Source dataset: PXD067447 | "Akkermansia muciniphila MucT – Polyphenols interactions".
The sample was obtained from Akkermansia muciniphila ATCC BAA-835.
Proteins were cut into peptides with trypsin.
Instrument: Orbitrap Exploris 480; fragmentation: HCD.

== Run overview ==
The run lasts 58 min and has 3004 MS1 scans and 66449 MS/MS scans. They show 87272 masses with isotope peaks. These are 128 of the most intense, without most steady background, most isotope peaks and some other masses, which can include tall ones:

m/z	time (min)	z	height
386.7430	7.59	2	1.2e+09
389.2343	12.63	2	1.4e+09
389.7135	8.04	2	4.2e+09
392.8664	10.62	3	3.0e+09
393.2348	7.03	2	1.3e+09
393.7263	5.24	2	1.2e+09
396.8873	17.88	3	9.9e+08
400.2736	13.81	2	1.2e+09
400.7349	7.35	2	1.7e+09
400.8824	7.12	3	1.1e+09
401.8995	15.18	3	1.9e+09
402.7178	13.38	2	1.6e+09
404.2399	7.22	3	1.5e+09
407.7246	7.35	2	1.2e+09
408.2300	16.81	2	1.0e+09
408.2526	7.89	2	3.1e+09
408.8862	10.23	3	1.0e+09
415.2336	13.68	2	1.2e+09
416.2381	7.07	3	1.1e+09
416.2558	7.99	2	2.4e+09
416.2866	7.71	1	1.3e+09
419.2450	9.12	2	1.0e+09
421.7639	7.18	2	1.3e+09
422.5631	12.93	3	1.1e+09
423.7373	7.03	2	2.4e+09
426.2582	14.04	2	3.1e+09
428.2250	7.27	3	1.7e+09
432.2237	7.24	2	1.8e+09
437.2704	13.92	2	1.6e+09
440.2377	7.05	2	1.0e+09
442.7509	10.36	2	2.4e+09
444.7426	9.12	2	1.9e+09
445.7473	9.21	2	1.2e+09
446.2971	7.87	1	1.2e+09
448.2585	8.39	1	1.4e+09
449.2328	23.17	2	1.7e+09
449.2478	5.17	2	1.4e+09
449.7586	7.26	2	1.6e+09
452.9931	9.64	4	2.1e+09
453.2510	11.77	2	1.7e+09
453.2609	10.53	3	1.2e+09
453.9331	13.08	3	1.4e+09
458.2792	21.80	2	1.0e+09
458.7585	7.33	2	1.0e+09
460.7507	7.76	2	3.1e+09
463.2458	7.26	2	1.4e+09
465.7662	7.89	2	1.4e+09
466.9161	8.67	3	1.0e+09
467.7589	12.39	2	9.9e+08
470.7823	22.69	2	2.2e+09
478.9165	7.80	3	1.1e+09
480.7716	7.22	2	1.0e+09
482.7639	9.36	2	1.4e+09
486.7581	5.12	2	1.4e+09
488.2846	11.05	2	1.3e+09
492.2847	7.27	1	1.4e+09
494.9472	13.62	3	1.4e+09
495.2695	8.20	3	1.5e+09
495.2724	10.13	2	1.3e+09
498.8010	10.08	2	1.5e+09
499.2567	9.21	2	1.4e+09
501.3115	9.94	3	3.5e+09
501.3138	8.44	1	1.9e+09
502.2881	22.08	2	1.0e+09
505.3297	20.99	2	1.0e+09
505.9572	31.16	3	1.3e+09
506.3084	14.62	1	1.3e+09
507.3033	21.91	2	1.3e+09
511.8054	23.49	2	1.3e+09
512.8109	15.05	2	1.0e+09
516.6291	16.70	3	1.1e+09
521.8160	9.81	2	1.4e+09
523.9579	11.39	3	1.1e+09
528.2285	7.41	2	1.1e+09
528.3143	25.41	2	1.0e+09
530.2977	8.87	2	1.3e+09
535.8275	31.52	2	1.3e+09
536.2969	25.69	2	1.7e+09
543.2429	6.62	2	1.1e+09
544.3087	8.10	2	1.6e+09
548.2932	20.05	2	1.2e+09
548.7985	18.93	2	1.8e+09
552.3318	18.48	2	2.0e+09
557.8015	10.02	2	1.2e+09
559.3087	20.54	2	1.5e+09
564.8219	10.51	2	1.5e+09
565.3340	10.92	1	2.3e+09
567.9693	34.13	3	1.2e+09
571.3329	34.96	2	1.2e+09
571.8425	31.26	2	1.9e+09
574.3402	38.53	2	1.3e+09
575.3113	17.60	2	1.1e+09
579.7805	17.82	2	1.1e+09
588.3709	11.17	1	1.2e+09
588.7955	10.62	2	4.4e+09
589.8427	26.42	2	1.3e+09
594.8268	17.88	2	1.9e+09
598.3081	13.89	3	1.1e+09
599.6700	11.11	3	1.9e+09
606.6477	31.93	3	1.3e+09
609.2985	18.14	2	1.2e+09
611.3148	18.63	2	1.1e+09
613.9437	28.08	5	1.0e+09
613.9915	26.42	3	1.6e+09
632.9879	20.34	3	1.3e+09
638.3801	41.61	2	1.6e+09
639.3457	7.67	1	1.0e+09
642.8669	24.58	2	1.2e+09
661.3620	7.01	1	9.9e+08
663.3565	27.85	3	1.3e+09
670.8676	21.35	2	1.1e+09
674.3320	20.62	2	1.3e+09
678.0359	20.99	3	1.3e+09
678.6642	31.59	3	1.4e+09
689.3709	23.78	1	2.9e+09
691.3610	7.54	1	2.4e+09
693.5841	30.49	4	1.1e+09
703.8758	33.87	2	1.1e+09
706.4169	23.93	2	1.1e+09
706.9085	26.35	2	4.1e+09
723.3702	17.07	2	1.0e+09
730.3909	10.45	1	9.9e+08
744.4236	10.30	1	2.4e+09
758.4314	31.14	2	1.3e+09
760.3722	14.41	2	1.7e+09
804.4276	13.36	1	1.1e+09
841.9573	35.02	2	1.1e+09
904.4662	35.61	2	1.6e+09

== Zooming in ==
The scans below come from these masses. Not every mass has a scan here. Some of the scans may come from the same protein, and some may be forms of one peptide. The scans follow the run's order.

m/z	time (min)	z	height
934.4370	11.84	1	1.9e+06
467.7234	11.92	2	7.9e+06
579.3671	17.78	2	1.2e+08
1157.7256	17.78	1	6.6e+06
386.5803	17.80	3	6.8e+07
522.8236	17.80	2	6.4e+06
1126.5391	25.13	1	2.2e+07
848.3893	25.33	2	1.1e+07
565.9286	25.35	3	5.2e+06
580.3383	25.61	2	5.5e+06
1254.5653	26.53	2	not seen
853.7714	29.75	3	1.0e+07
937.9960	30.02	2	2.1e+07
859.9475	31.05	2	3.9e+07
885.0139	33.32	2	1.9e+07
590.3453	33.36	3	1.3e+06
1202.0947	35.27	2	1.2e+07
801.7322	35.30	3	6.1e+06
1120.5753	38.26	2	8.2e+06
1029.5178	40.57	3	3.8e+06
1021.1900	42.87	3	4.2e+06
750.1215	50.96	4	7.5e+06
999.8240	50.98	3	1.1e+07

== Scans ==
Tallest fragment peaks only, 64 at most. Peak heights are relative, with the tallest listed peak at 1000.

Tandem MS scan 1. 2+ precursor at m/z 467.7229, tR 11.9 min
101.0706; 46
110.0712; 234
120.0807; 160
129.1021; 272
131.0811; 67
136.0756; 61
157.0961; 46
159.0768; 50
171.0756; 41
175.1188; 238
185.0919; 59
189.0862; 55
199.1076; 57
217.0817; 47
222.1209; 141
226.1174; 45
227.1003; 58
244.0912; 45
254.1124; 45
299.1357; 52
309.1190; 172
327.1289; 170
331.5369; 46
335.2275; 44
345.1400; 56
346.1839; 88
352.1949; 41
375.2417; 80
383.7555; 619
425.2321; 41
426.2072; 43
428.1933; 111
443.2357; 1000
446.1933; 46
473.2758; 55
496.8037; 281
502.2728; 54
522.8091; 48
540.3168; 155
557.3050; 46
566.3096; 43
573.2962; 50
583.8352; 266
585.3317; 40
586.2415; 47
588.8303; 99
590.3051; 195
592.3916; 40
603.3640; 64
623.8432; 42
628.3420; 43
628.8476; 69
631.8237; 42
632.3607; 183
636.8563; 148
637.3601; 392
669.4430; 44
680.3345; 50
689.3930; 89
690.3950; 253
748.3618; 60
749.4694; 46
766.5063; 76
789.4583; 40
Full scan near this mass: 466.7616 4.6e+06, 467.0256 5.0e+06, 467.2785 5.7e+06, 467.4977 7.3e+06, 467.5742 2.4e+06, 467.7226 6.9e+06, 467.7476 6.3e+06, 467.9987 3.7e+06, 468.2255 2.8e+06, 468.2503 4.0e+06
Best match: EGGTFPGGGR [high]
Protein: Outer membrane autotransporter barrel domain protein (Amuc_0584, B2UPE4)
Matched peaks: 443.24: y5; 175.12: y1; 590.31: y6; 327.13: b4-H2O; 120.08: Imm-F; 222.12: y5++; 346.18: y4; 748.36: y8; 345.14: b4; 159.08: a2; 244.09: b3; 426.21: y5-NH3

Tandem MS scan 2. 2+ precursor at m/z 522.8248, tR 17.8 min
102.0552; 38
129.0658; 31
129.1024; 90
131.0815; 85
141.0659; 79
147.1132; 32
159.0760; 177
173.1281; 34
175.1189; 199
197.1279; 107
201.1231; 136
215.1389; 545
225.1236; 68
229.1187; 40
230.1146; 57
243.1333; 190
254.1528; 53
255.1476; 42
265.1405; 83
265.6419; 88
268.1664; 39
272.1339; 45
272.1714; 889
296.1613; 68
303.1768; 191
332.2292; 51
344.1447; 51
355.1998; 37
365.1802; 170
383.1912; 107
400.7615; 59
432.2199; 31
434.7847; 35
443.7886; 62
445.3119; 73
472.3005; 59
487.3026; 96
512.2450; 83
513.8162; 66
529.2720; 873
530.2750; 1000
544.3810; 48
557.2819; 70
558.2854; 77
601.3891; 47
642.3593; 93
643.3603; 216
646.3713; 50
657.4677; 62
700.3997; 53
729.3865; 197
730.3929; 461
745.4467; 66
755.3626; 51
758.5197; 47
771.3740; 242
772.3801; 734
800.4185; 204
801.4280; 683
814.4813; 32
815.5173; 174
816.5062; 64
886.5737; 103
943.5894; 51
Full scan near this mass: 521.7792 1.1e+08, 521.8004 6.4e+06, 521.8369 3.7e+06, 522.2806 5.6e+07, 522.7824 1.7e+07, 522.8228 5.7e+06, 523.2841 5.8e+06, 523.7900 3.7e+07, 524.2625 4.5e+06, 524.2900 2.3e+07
Best match: TGAGTLVLGKK [fairly high]
Protein: Outer membrane autotransporter barrel domain protein (Amuc_0584, B2UPE4)
Matched peaks: 159.08: b2; 886.57: y9; 129.10: y1-H2O; 131.08: a2; 141.07: b2-H2O; 445.31: y4; 513.82: parent-H2O++; 657.47: y6; 443.79: y9++; 472.30: y10++; 230.11: b3; 332.23: y3; 943.59: y10; 544.38: y5; 758.52: y7; 434.78: y9-H2O++; 147.11: y1

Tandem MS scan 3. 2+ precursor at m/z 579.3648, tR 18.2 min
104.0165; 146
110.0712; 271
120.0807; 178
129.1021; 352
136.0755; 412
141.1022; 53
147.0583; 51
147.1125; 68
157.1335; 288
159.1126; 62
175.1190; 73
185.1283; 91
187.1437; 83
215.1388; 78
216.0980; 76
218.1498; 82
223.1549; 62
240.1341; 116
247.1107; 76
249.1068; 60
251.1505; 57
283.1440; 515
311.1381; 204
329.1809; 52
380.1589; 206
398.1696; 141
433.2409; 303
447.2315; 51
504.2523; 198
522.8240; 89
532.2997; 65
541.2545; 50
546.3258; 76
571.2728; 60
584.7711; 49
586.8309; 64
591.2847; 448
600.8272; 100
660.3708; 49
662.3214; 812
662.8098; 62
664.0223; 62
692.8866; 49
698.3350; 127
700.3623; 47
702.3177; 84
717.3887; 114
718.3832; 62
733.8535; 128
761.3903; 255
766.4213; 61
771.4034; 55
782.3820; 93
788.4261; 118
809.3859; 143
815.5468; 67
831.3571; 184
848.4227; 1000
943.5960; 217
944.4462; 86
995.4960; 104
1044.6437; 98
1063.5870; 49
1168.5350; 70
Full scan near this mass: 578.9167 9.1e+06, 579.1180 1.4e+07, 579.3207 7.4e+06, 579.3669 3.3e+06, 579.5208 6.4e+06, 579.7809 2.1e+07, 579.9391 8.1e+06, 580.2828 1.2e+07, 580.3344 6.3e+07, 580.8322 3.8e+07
Best match: ITGAGTLVLGKK [fairly high]
Protein: Outer membrane autotransporter barrel domain protein (Amuc_0584, B2UPE4)
Matched peaks: 129.10: y1-H2O; 943.60: y10; 1044.64: y11; 522.82: y11++; 187.14: a2; 215.14: b2; 147.11: y1
Probable second peptide in the scan: YFSVASGGGTGR/2 at m/z 579.78, with 175.12: y1; 311.14: b2; 398.17: b3; 447.23: y5; 504.25: y6; 591.28: y7; 662.32: y8; 761.39: y9; 848.42: y10; 995.50: y11

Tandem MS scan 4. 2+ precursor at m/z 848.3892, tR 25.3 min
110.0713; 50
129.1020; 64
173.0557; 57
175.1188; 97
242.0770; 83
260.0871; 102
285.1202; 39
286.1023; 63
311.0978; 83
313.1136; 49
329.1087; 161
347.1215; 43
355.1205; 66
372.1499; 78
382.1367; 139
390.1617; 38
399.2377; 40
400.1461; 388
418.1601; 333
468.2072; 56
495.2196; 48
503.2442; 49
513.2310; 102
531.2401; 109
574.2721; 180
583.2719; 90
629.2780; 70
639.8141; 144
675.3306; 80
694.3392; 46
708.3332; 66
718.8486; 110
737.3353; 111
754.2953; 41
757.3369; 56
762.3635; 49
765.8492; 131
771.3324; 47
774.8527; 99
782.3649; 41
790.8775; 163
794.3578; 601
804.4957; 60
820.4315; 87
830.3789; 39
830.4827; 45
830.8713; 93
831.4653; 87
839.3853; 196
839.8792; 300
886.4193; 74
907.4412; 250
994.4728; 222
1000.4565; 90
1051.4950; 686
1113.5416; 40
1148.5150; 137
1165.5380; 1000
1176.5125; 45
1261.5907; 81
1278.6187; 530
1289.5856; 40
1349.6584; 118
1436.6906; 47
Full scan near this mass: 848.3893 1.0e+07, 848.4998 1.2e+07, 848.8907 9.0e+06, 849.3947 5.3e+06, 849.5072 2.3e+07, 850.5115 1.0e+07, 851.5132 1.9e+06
Best match: DGSSALNGSIGYRHDF [high]
Protein: Outer membrane autotransporter barrel domain protein (Amuc_0584, B2UPE4)
Matched peaks: 1165.54: y10; 1051.50: y9; 794.36: y6; 400.15: b5-H2O; 418.16: b5; 839.88: parent-NH3++; 907.44: y7; 994.47: y8; 839.39: parent-H2O++; 574.27: y4; 790.88: y15++; 329.11: b4-H2O; 1148.52: y10-NH3; 765.85: b15++; 1349.66: y12; 737.34: y5; 718.85: y13++; 531.24: b6; 513.23: b6-H2O; 260.09: b3; 583.27: y10++; 242.08: b3-H2O; 1261.59: b13-NH3; 675.33: y12++; 708.33: b14++; 173.06: b2; 757.34: b15-NH3++; 110.07: Imm-H; 762.36: y14++; 503.24: a6; 1436.69: y13; 771.33: b9-H2O; 347.12: b4; 782.36: y15-NH3++; 390.16: a5

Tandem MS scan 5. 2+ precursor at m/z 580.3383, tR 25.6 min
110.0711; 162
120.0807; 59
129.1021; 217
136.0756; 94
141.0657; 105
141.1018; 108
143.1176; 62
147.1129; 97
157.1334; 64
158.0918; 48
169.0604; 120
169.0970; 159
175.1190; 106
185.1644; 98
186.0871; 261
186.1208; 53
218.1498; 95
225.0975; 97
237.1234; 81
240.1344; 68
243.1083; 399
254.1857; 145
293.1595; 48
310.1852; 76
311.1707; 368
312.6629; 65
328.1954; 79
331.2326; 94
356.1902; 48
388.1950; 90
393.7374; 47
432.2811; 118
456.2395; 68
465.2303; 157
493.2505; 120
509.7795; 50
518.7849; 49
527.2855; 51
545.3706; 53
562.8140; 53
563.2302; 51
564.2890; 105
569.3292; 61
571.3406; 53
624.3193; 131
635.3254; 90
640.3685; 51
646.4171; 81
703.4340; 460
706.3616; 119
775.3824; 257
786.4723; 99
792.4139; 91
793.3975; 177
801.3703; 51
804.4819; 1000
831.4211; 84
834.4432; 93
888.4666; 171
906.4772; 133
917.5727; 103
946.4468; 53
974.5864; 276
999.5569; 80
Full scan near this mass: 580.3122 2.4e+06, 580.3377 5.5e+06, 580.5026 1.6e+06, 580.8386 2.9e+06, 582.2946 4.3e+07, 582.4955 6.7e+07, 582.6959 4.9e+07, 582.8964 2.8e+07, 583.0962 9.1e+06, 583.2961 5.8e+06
Best match: ANGLTGTLTLAK [high]
Protein: Outer membrane autotransporter barrel domain protein (Amuc_0584, B2UPE4)
Matched peaks: 804.48: y8; 703.43: y7; 243.11: b3; 974.59: y10; 186.09: b2; 129.10: y1-H2O; 169.06: b2-NH3; 432.28: y4; 917.57: y9; 786.47: y8-H2O; 147.11: y1; 225.10: b3-H2O; 218.15: y2; 331.23: y3; 646.42: y6; 328.20: a4; 545.37: y5; 158.09: a2; 356.19: b4; 393.74: y8-H2O++

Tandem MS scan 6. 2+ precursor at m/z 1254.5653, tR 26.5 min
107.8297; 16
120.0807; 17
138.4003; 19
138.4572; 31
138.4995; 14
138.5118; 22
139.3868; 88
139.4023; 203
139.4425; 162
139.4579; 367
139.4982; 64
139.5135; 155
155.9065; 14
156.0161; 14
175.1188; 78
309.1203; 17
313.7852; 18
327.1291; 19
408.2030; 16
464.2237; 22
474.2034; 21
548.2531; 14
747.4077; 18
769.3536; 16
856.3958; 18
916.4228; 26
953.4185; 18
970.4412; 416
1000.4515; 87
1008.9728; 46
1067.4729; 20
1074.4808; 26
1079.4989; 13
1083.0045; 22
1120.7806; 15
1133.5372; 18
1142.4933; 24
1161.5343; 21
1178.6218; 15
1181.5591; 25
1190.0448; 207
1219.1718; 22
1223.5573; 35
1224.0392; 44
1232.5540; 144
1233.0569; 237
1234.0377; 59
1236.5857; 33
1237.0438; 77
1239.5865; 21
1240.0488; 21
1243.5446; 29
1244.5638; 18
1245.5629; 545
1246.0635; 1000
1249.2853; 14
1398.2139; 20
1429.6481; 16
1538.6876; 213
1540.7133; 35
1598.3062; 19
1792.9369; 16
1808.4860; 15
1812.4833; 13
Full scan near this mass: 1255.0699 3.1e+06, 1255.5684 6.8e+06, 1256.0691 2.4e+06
Best match: EGGTFPGGGRYSVTGDNSGFTGTMR [high]
Protein: Outer membrane autotransporter barrel domain protein (Amuc_0584, B2UPE4)
Matched peaks: 1246.06: parent-NH3++; 1245.56: parent-H2O++; 970.44: y9; 1538.69: b16; 1190.04: y24++; 1000.45: y20-NH3++; 175.12: y1; 1008.97: y20++; 1243.54: y12; 916.42: b10; 1142.49: y11; 464.22: y4; 474.20: b5-H2O; 1161.53: y23++; 1067.47: y10-H2O; 327.13: b4-H2O; 856.40: y8; 953.42: y9-NH3; 120.08: Imm-F; 1429.65: y14; 769.35: y7; 548.25: y5-NH3; 1079.50: b11

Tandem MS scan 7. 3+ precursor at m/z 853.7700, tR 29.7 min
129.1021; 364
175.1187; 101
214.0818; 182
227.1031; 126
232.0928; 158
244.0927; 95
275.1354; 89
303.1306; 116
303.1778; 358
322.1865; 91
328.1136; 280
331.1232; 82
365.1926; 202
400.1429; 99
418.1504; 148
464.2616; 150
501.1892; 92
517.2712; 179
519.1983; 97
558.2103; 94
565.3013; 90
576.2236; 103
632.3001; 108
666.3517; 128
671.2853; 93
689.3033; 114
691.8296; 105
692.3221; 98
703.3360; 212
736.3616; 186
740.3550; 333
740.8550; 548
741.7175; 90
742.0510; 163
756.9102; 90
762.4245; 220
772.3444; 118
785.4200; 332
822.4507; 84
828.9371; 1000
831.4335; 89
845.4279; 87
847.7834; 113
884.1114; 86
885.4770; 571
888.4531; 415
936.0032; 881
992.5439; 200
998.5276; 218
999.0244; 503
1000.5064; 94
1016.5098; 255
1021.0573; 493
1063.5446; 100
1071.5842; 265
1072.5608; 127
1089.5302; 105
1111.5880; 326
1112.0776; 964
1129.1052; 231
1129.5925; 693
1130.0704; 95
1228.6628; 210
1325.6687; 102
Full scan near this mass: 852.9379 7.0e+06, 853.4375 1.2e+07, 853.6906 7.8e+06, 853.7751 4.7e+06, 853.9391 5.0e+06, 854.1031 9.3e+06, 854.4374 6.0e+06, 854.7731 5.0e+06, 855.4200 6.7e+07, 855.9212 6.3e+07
Best match: SSGADTGLTISGGNLVLQGKADVDGAR [high]
Protein: Outer membrane autotransporter barrel domain protein (Amuc_0584, B2UPE4)
Matched peaks: 828.94: y17++; 936.00: y19++; 1129.59: y11; 885.48: y18++; 1021.06: y21++; 888.45: y9; 303.18: y3; 785.42: y16++; 1111.59: y11-H2O; 1071.58: y22++; 1016.51: y10; 703.34: y7; 1228.66: y12; 992.54: y20++; 214.08: b3-H2O; 517.27: y5; 232.09: b3; 772.34: b9-H2O; 303.13: b4; 689.30: b8; 632.30: y6; 576.22: b7; 175.12: y1; 400.14: b5-H2O; 519.20: b6; 244.09: int. GAD; 558.21: b7-H2O; 501.19: b6-H2O; 756.91: y15++; 565.30: y11++; 831.43: y8; 275.14: a4; 331.12: int. SGAD
Probable second peptide in the scan: INHVLNAPDDVPEPENPRIPAAWKGEVEFR/4 at m/z 853.19, with 322.19: y2; 365.19: b3; 464.26: b4; 736.36: y6; 762.42: b7; 1089.53: b10

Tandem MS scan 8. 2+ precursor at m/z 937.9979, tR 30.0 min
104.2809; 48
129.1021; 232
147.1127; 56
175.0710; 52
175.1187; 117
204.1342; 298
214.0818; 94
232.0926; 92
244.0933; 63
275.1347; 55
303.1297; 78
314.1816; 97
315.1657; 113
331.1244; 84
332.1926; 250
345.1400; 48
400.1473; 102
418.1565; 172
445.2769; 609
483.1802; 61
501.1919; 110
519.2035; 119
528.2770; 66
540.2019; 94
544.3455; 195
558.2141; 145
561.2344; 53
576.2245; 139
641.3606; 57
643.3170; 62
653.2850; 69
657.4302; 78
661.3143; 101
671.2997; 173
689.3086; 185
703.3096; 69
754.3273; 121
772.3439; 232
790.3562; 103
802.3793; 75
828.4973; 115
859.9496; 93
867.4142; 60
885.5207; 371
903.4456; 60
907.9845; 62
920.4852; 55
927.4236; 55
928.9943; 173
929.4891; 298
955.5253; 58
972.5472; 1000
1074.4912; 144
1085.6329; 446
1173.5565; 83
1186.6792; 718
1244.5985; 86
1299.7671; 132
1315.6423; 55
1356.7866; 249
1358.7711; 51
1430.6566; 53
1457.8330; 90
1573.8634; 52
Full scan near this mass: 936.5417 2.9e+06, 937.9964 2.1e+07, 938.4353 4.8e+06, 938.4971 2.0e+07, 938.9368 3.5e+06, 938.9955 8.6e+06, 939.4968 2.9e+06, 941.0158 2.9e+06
Compared with scan 7, the neutral mass is about 684.31 Da lighter. Recurring here: that scan's b3, b4, b6, b7 and b8. Shifted by that mass: scan 7's y11 to 445.28 (y4 here), y12 to 544.35 (y5 here).
Best match: SSGADTGLTISGGNLVLQGK [high]
Protein: Outer membrane autotransporter barrel domain protein (Amuc_0584, B2UPE4)
Matched peaks: 972.55: y10; 1186.68: y12; 445.28: y4; 1085.63: y11; 885.52: y9; 929.49: parent-NH3++; 204.13: y2; 332.19: y3; 1356.79: y14; 772.34: b9-H2O; 129.10: y1-H2O; 544.35: y5; 689.31: b8; 671.30: b8-H2O; 928.99: parent-H2O++; 418.16: b5; 558.21: b7-H2O; 576.22: b7; 1299.77: y13; 519.20: b6; 828.50: y8; 315.17: y3-NH3; 501.19: b6-H2O; 790.36: b9; 400.15: b5-H2O; 661.31: a8; 314.18: y3-H2O; 214.08: b3-H2O; 232.09: b3; 1457.83: y15; 331.12: int. SGAD; 303.13: b4; 657.43: y6; 244.09: int. GAD; 903.45: b10; 955.53: y10-NH3; 147.11: y1; 275.13: a4; 175.07: b2; 345.14: int. GADT

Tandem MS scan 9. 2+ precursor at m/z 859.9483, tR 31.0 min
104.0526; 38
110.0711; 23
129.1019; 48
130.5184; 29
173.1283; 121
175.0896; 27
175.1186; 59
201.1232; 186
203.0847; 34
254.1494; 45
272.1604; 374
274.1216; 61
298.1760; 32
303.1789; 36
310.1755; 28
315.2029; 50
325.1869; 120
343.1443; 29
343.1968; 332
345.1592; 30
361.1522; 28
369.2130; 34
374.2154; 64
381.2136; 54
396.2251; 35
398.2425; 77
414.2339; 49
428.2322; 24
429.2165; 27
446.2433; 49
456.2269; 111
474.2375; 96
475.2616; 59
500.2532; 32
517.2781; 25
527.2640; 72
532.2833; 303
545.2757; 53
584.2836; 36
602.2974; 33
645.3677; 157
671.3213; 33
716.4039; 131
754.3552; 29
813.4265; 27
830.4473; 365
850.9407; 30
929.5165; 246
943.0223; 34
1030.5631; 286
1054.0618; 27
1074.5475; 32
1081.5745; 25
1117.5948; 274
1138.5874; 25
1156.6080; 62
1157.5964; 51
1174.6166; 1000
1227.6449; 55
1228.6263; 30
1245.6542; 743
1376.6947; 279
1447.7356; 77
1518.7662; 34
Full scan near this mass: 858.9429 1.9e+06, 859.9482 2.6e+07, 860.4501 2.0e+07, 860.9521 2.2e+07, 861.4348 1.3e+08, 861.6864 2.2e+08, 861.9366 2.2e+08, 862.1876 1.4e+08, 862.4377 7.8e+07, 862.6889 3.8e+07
Best match: SLAAMAGSTVNALGTAQR [high]
Protein: Outer membrane autotransporter barrel domain protein (Amuc_0584, B2UPE4)
Matched peaks: 1174.62: y12; 1245.65: y13; 272.16: b3; 830.45: y8; 343.20: b4; 532.28: y5; 1030.56: y10; 1376.69: y14; 1117.59: y11; 929.52: y9; 201.12: b2; 645.37: y6; 716.40: y7; 173.13: a2; 325.19: b4-H2O; 456.23: b5-H2O; 474.24: b5; 398.24: int. VNAL; 1447.74: y15; 527.26: b6-H2O; 374.22: y3; 1156.61: y12-H2O; 274.12: int. AAM; 475.26: y4; 175.12: y1; 1227.64: y13-H2O; 545.28: b6; 1157.60: y12-NH3; 315.20: a4; 446.24: a5; 254.15: b3-H2O; 104.05: Imm-M; 303.18: y2; 584.28: b7-H2O; 203.08: int. AM; 1518.77: y16; 671.32: b8-H2O; 602.30: b7; 345.16: int. AAMA; 850.94: parent-H2O++; 1228.63: y13-NH3; 813.43: y8-NH3; 175.09: int. AM-CO; 517.28: a6

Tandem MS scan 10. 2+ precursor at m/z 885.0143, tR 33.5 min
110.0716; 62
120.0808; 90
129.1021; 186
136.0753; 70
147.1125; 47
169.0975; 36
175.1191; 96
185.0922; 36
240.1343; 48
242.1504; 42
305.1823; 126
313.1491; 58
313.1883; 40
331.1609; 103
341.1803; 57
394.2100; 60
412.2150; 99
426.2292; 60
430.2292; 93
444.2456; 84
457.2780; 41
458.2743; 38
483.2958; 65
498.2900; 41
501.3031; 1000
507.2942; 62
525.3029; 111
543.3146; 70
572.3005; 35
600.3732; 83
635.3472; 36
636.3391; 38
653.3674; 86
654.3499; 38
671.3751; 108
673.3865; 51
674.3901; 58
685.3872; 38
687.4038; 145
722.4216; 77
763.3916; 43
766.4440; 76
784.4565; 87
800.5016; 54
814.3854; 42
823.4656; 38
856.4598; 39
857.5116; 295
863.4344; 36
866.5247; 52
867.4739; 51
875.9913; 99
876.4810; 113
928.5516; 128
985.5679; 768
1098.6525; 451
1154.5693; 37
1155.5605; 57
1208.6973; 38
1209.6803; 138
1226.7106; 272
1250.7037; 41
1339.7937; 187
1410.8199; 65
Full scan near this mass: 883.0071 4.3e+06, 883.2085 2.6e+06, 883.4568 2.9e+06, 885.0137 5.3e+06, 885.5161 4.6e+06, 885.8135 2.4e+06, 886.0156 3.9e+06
Best match: VGTTALQLGAGLSVPVGTK [high]
Protein: Outer membrane autotransporter barrel domain protein (Amuc_0584, B2UPE4)
Matched peaks: 501.30: y5; 985.57: y11; 1098.65: y12; 857.51: y9; 1226.71: y13; 1339.79: y14; 129.10: a2; 687.40: y7; 1209.68: y13-NH3; 928.55: y10; 305.18: y3; 525.30: b6-H2O; 671.38: b7; 331.16: int. GTTA; 412.22: b5-H2O; 430.23: b5; 784.46: b8; 653.37: b7-H2O; 600.37: y6; 766.44: b8-H2O; 543.31: b6; 483.30: y5-H2O; 1410.82: y15; 341.18: b4-H2O; 240.13: b3-H2O; 147.11: y1; 242.15: int. LQ; 1250.70: b14-H2O; 313.19: int. ALQ; 823.47: b9-H2O; 654.35: b7-NH3; 1208.70: y13-H2O

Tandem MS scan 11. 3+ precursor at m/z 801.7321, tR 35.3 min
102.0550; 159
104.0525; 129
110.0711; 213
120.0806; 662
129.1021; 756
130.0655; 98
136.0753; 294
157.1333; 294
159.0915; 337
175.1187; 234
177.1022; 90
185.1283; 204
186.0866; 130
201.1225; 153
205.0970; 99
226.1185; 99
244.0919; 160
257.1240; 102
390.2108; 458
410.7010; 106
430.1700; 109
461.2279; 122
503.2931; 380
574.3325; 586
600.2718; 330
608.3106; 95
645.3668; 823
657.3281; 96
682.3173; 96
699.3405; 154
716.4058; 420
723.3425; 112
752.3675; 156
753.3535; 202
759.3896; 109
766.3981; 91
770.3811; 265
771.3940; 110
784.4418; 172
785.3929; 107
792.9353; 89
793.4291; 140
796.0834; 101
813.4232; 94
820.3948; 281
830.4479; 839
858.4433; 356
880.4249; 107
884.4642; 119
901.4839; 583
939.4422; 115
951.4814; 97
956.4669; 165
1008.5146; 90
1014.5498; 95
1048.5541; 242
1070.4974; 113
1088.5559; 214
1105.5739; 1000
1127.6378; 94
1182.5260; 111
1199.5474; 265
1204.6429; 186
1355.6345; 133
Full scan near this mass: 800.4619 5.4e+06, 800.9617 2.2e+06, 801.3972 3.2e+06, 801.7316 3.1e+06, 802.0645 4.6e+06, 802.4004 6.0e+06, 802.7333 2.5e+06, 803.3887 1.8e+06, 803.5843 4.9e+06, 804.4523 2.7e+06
Best match: LAGNGTNAAWNEVGFANAAAIGSAR [high]
Protein: Outer membrane autotransporter barrel domain protein (Amuc_0584, B2UPE4)
Matched peaks: 1105.57: y12; 830.45: y9; 645.37: y7; 120.08: Imm-F; 574.33: y6; 901.48: y10; 390.21: y4; 716.41: y8; 503.29: y5; 159.09: Imm-W; 157.13: a2; 770.38: b9; 1199.55: b12; 1048.55: y11; 175.12: y1; 1088.56: y12-NH3; 185.13: b2; 753.35: b9-NH3; 1204.64: y13; 956.47: b10; 244.09: int. NE; 102.06: Imm-E; 752.37: b9-H2O; 699.34: b8; 1355.63: b14; 186.09: int. NA; 884.46: y10-NH3; 1070.50: b11; 1182.53: b12-NH3; 430.17: int. WNE; 257.12: int. NAA; 205.10: int. GF; 682.32: b8-NH3; 813.42: y9-NH3; 177.10: int. GF-CO

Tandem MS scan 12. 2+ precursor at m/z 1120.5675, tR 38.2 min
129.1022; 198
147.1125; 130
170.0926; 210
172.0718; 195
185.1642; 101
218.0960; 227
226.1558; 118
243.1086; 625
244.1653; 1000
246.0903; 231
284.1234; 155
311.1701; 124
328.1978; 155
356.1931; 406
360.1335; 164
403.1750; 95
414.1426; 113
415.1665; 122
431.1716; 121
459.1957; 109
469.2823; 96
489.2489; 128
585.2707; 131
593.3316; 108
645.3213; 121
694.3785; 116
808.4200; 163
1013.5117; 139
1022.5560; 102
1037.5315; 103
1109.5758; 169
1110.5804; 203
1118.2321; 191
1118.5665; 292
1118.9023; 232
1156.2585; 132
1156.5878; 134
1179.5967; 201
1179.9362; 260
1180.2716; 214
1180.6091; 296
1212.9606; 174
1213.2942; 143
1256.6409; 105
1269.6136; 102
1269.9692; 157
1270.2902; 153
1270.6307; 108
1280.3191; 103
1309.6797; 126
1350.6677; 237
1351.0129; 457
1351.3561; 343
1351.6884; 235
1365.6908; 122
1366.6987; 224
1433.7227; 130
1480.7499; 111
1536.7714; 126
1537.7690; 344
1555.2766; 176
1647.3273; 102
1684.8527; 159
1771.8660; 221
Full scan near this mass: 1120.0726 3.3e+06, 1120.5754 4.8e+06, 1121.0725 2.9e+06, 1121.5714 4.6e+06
Best match: GNAILSFGN[Deamidated]GGAASTLNTGEFIK [fairly high]
Protein: Outer membrane autotransporter barrel domain protein (Amuc_0584, B2UPE4)
Matched peaks: 243.11: b3; 356.19: b4; 1537.77: y16; 1180.61: y11; 1771.87: y18; 1110.58: y10 isotope; 129.10: y1-H2O; 172.07: b2; 1109.58: y10; 808.42: y7; 328.20: a4; 147.11: y1; 1365.69: y14; 694.38: y6; 1480.75: y15; 593.33: y5; 1022.56: y9; 469.28: b5

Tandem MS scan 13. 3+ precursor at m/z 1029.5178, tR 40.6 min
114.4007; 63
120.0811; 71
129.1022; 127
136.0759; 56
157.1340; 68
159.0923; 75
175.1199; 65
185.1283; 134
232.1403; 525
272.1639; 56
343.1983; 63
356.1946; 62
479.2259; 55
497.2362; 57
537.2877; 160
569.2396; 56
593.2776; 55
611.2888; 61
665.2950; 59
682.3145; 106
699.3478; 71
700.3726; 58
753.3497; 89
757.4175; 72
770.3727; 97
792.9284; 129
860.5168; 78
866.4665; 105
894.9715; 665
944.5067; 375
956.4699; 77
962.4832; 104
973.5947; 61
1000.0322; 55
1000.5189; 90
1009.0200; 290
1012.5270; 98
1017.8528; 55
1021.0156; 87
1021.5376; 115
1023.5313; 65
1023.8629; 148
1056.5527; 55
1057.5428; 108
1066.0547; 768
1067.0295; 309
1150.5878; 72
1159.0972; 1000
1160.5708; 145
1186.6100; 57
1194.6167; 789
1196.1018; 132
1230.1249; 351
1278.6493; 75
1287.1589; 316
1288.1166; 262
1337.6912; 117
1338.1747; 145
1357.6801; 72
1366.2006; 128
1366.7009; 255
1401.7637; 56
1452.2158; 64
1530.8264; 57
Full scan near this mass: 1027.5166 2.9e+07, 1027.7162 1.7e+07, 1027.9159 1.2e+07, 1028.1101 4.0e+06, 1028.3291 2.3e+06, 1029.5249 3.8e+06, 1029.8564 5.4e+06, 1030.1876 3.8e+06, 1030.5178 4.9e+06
Relative to scan 11, this peptide measures about 683.36 Da heavier. Recurring here: scan 11's b2, b8, b9, b10 and y1.
Best match: LAGNGTNAAWNEVGFANAAAIGSARLELDGR [high]
Protein: Outer membrane autotransporter barrel domain protein (Amuc_0584, B2UPE4)
Matched peaks: 1159.10: y22++; 1194.62: y23++; 1066.05: y21++; 894.97: y18++; 232.14: y2; 944.51: y19++; 1230.12: y24++; 1287.16: y25++; 1009.02: y20++; 1366.70: y27++ isotope; 537.29: y10++; 1023.86: parent-NH3+++; 185.13: b2; 792.93: y16++; 1366.20: y27++; 1337.69: y26++; 1057.54: y21-NH3++; 682.31: b8-NH3; 866.47: y17++; 770.37: b9; 1000.52: y20-NH3++; 753.35: b9-NH3; 956.47: b10; 1278.65: y25-NH3++; 159.09: Imm-W; 1150.59: y22-NH3++; 1357.68: y27-NH3++; 757.42: y15++; 699.35: b8; 120.08: Imm-F; 157.13: a2; 1023.53: parent-H2O+++; 175.12: y1; 356.19: b4; 611.29: b7-NH3; 700.37: y14++; 497.24: b6-NH3; 1056.55: y10-NH3; 1000.03: y20-H2O++

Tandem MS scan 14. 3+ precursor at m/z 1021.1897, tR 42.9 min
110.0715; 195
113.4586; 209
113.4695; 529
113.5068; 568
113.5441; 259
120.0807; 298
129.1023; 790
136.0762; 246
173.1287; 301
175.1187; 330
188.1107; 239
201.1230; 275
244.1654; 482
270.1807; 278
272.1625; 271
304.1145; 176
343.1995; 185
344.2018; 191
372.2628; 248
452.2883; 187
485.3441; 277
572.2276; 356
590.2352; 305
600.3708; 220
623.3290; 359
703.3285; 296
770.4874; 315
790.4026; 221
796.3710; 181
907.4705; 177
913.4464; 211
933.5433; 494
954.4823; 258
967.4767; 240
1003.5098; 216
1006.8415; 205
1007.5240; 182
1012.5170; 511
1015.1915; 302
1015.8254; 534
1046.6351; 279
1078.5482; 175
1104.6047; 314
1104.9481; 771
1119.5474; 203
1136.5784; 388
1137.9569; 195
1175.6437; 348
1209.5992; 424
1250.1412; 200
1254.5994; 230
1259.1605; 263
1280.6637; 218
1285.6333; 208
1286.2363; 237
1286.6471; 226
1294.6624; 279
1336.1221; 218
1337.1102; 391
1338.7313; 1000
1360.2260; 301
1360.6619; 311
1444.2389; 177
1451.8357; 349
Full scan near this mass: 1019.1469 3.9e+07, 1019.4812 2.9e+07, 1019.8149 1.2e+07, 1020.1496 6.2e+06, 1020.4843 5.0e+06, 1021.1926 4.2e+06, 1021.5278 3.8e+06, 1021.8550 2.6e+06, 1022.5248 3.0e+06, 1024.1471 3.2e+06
Best match: SLAAMAGSTVNALGTAQRDALRDQMGWIR as its M+1 isotope [medium]; SLAAMAGSTVN[Deamidated]ALGTAQRDALRDQMGWIR [very low]; SLAAMAGSTVNALGTAQ[Deamidated]RDALRDQMGWIR [very low]
Deamidation and a 13C precursor both add about 1 Da.
Protein: Outer membrane autotransporter barrel domain protein (Amuc_0584, B2UPE4)
Matched peaks for the leading candidate: 244.17: a3; 623.33: y10++; 175.12: y1; 1360.66: y11; 1015.19: parent-NH3+++; 173.13: a2; 201.12: b2; 272.16: b3; 790.40: y6; 1285.63: b26-NH3++; 1250.14: y23-NH3++; 343.20: b4; 1078.55: b22++

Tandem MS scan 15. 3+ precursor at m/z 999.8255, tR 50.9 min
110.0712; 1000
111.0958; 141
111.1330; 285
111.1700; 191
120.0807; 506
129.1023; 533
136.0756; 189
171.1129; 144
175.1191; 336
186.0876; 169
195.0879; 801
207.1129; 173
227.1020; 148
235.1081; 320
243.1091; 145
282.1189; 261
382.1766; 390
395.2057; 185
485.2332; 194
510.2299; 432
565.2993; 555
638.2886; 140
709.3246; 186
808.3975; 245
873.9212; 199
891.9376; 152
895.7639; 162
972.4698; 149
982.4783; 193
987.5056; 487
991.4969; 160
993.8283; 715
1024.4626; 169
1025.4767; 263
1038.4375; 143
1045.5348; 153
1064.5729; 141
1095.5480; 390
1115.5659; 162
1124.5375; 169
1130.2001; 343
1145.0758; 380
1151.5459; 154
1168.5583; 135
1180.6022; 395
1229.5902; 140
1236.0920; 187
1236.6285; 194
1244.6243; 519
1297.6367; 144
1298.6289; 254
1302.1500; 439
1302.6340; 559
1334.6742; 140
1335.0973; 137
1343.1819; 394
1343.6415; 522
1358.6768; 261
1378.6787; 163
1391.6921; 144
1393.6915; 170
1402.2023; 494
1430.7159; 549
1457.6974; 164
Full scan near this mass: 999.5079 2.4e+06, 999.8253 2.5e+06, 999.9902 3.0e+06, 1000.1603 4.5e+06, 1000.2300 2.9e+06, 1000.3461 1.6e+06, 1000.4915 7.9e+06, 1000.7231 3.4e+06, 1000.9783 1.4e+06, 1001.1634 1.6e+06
Best match: HGSIDQAVTDFLGALNNDMLNNPSAARR [high]
Protein: Outer membrane autotransporter barrel domain protein (Amuc_0584, B2UPE4)
Matched peaks: 110.07: Imm-H; 195.09: b2; 993.83: parent-H2O+++; 565.30: y10++; 1430.72: y27++; 1244.62: y11; 120.08: Imm-F; 1402.20: y26++; 987.51: y18++; 1302.15: y24++; 510.23: b5; 1180.60: y22++; 1095.55: y20++; 1145.08: y21++; 175.12: y1; 282.12: b3; 1358.68: y12; 1298.63: b25++; 808.40: b8; 1236.09: y23-NH3++; 709.32: b7; 395.21: b4; 1393.69: y26-NH3++; 1024.46: b10; 171.11: int. AV; 638.29: b6

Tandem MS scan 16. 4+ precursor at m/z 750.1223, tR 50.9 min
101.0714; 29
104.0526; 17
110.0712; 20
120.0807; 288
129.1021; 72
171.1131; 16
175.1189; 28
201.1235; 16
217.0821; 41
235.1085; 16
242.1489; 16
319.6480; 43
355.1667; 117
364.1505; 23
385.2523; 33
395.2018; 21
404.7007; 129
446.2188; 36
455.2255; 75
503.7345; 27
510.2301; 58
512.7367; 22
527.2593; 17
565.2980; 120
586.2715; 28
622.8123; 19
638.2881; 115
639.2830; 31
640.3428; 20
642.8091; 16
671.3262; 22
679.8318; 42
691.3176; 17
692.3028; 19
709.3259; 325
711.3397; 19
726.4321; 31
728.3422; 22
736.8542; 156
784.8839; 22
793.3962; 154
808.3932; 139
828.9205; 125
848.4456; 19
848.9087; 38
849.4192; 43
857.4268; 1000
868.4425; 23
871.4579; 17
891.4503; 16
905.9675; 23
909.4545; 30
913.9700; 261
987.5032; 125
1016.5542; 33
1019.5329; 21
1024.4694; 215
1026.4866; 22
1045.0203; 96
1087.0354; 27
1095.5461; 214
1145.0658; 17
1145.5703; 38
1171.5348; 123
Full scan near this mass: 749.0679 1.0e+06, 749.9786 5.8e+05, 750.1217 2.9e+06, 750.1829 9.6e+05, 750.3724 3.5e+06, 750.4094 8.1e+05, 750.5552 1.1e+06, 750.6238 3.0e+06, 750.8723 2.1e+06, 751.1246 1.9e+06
Same neutral mass as scan 15, in a different charge state and at about the same time. The peaks in common include that scan's b7, b8, b10, y1, y10++, y18++, y20++ and y21++.
Best match: HGSIDQAVTDFLGALNNDMLNNPSAARR [high]
Protein: Outer membrane autotransporter barrel domain protein (Amuc_0584, B2UPE4)
Matched peaks: 857.43: y16++; 709.33: b7; 120.08: Imm-F; 913.97: y17++; 1024.47: b10; 1095.55: y20++; 736.85: y13++; 793.40: y14++; 808.39: b8; 404.70: b8++; 828.92: y15++; 987.50: y18++; 1171.53: b11; 565.30: y10++; 355.17: b7++; 638.29: b6; 1045.02: y19++; 455.23: b9++; 510.23: b5; 319.65: b6++; 679.83: y12++; 217.08: int. TD; 1145.57: y21++ isotope; 848.91: y16-NH3++; 446.22: b9-H2O++; 101.07: Imm-Q; 586.27: b11++; 175.12: y1; 1087.04: y20-NH3++; 503.73: b10-H2O++; 364.15: int. TDF; 671.33: b13++; 784.88: y14-NH3++; 728.34: y13-NH3++; 512.74: b10++; 395.20: b4; 110.07: Imm-H; 692.30: b7-NH3; 622.81: y11++; 691.32: b7-H2O; 1145.07: y21++; 104.05: Imm-M; 642.81: b12++; 171.11: int. AV; 201.12: int. SI; 242.15: int. LGA

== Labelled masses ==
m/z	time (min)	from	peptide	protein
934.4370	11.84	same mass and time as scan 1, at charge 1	EGGTFPGGGR	Outer membrane autotransporter barrel domain protein (B2UPE4)
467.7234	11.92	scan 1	EGGTFPGGGR	Outer membrane autotransporter barrel domain protein (B2UPE4)
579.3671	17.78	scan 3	ITGAGTLVLGKK	Outer membrane autotransporter barrel domain protein (B2UPE4)
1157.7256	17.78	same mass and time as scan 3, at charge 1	ITGAGTLVLGKK	Outer membrane autotransporter barrel domain protein (B2UPE4)
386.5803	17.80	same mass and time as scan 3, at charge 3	ITGAGTLVLGKK	Outer membrane autotransporter barrel domain protein (B2UPE4)
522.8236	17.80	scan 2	TGAGTLVLGKK	Outer membrane autotransporter barrel domain protein (B2UPE4)
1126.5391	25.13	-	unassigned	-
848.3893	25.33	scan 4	DGSSALNGSIGYRHDF	Outer membrane autotransporter barrel domain protein (B2UPE4)
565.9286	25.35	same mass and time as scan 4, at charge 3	DGSSALNGSIGYRHDF	Outer membrane autotransporter barrel domain protein (B2UPE4)
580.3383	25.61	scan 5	ANGLTGTLTLAK	Outer membrane autotransporter barrel domain protein (B2UPE4)
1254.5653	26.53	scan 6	EGGTFPGGGRYSVTGDNSGFTGTMR	Outer membrane autotransporter barrel domain protein (B2UPE4)
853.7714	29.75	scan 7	SSGADTGLTISGGNLVLQGKADVDGAR	Outer membrane autotransporter barrel domain protein (B2UPE4)
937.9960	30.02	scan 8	SSGADTGLTISGGNLVLQGK	Outer membrane autotransporter barrel domain protein (B2UPE4)
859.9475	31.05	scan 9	SLAAMAGSTVNALGTAQR	Outer membrane autotransporter barrel domain protein (B2UPE4)
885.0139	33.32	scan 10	VGTTALQLGAGLSVPVGTK	Outer membrane autotransporter barrel domain protein (B2UPE4)
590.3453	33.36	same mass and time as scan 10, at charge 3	VGTTALQLGAGLSVPVGTK	Outer membrane autotransporter barrel domain protein (B2UPE4)
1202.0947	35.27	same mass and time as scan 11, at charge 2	LAGNGTNAAWNEVGFANAAAIGSAR	Outer membrane autotransporter barrel domain protein (B2UPE4)
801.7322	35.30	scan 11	LAGNGTNAAWNEVGFANAAAIGSAR	Outer membrane autotransporter barrel domain protein (B2UPE4)
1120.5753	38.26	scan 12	GNAILSFGN[Deamidated]GGAASTLNTGEFIK	Outer membrane autotransporter barrel domain protein (B2UPE4)
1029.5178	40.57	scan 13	LAGNGTNAAWNEVGFANAAAIGSARLELDGR	Outer membrane autotransporter barrel domain protein (B2UPE4)
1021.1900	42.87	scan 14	SLAAMAGSTVNALGTAQRDALRDQMGWIR as its M+1 isotope (uncertain)	Outer membrane autotransporter barrel domain protein (B2UPE4)
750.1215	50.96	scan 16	HGSIDQAVTDFLGALNNDMLNNPSAARR	Outer membrane autotransporter barrel domain protein (B2UPE4)
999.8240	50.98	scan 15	HGSIDQAVTDFLGALNNDMLNNPSAARR	Outer membrane autotransporter barrel domain protein (B2UPE4)

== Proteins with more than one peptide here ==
- Scans 1, 2, 3, 4, 5, 6, 7, 8, 9, 10, 11, 12, 13, 14, 15 and 16: 15 peptides of Outer membrane autotransporter barrel domain protein (Amuc_0584, B2UPE4). These scans cover residues 1002-1069, 1145-1167, 1264-1275, 1756-1782, 1946-2002, 2256-2274 and 2287-2302 of its 2302 residues.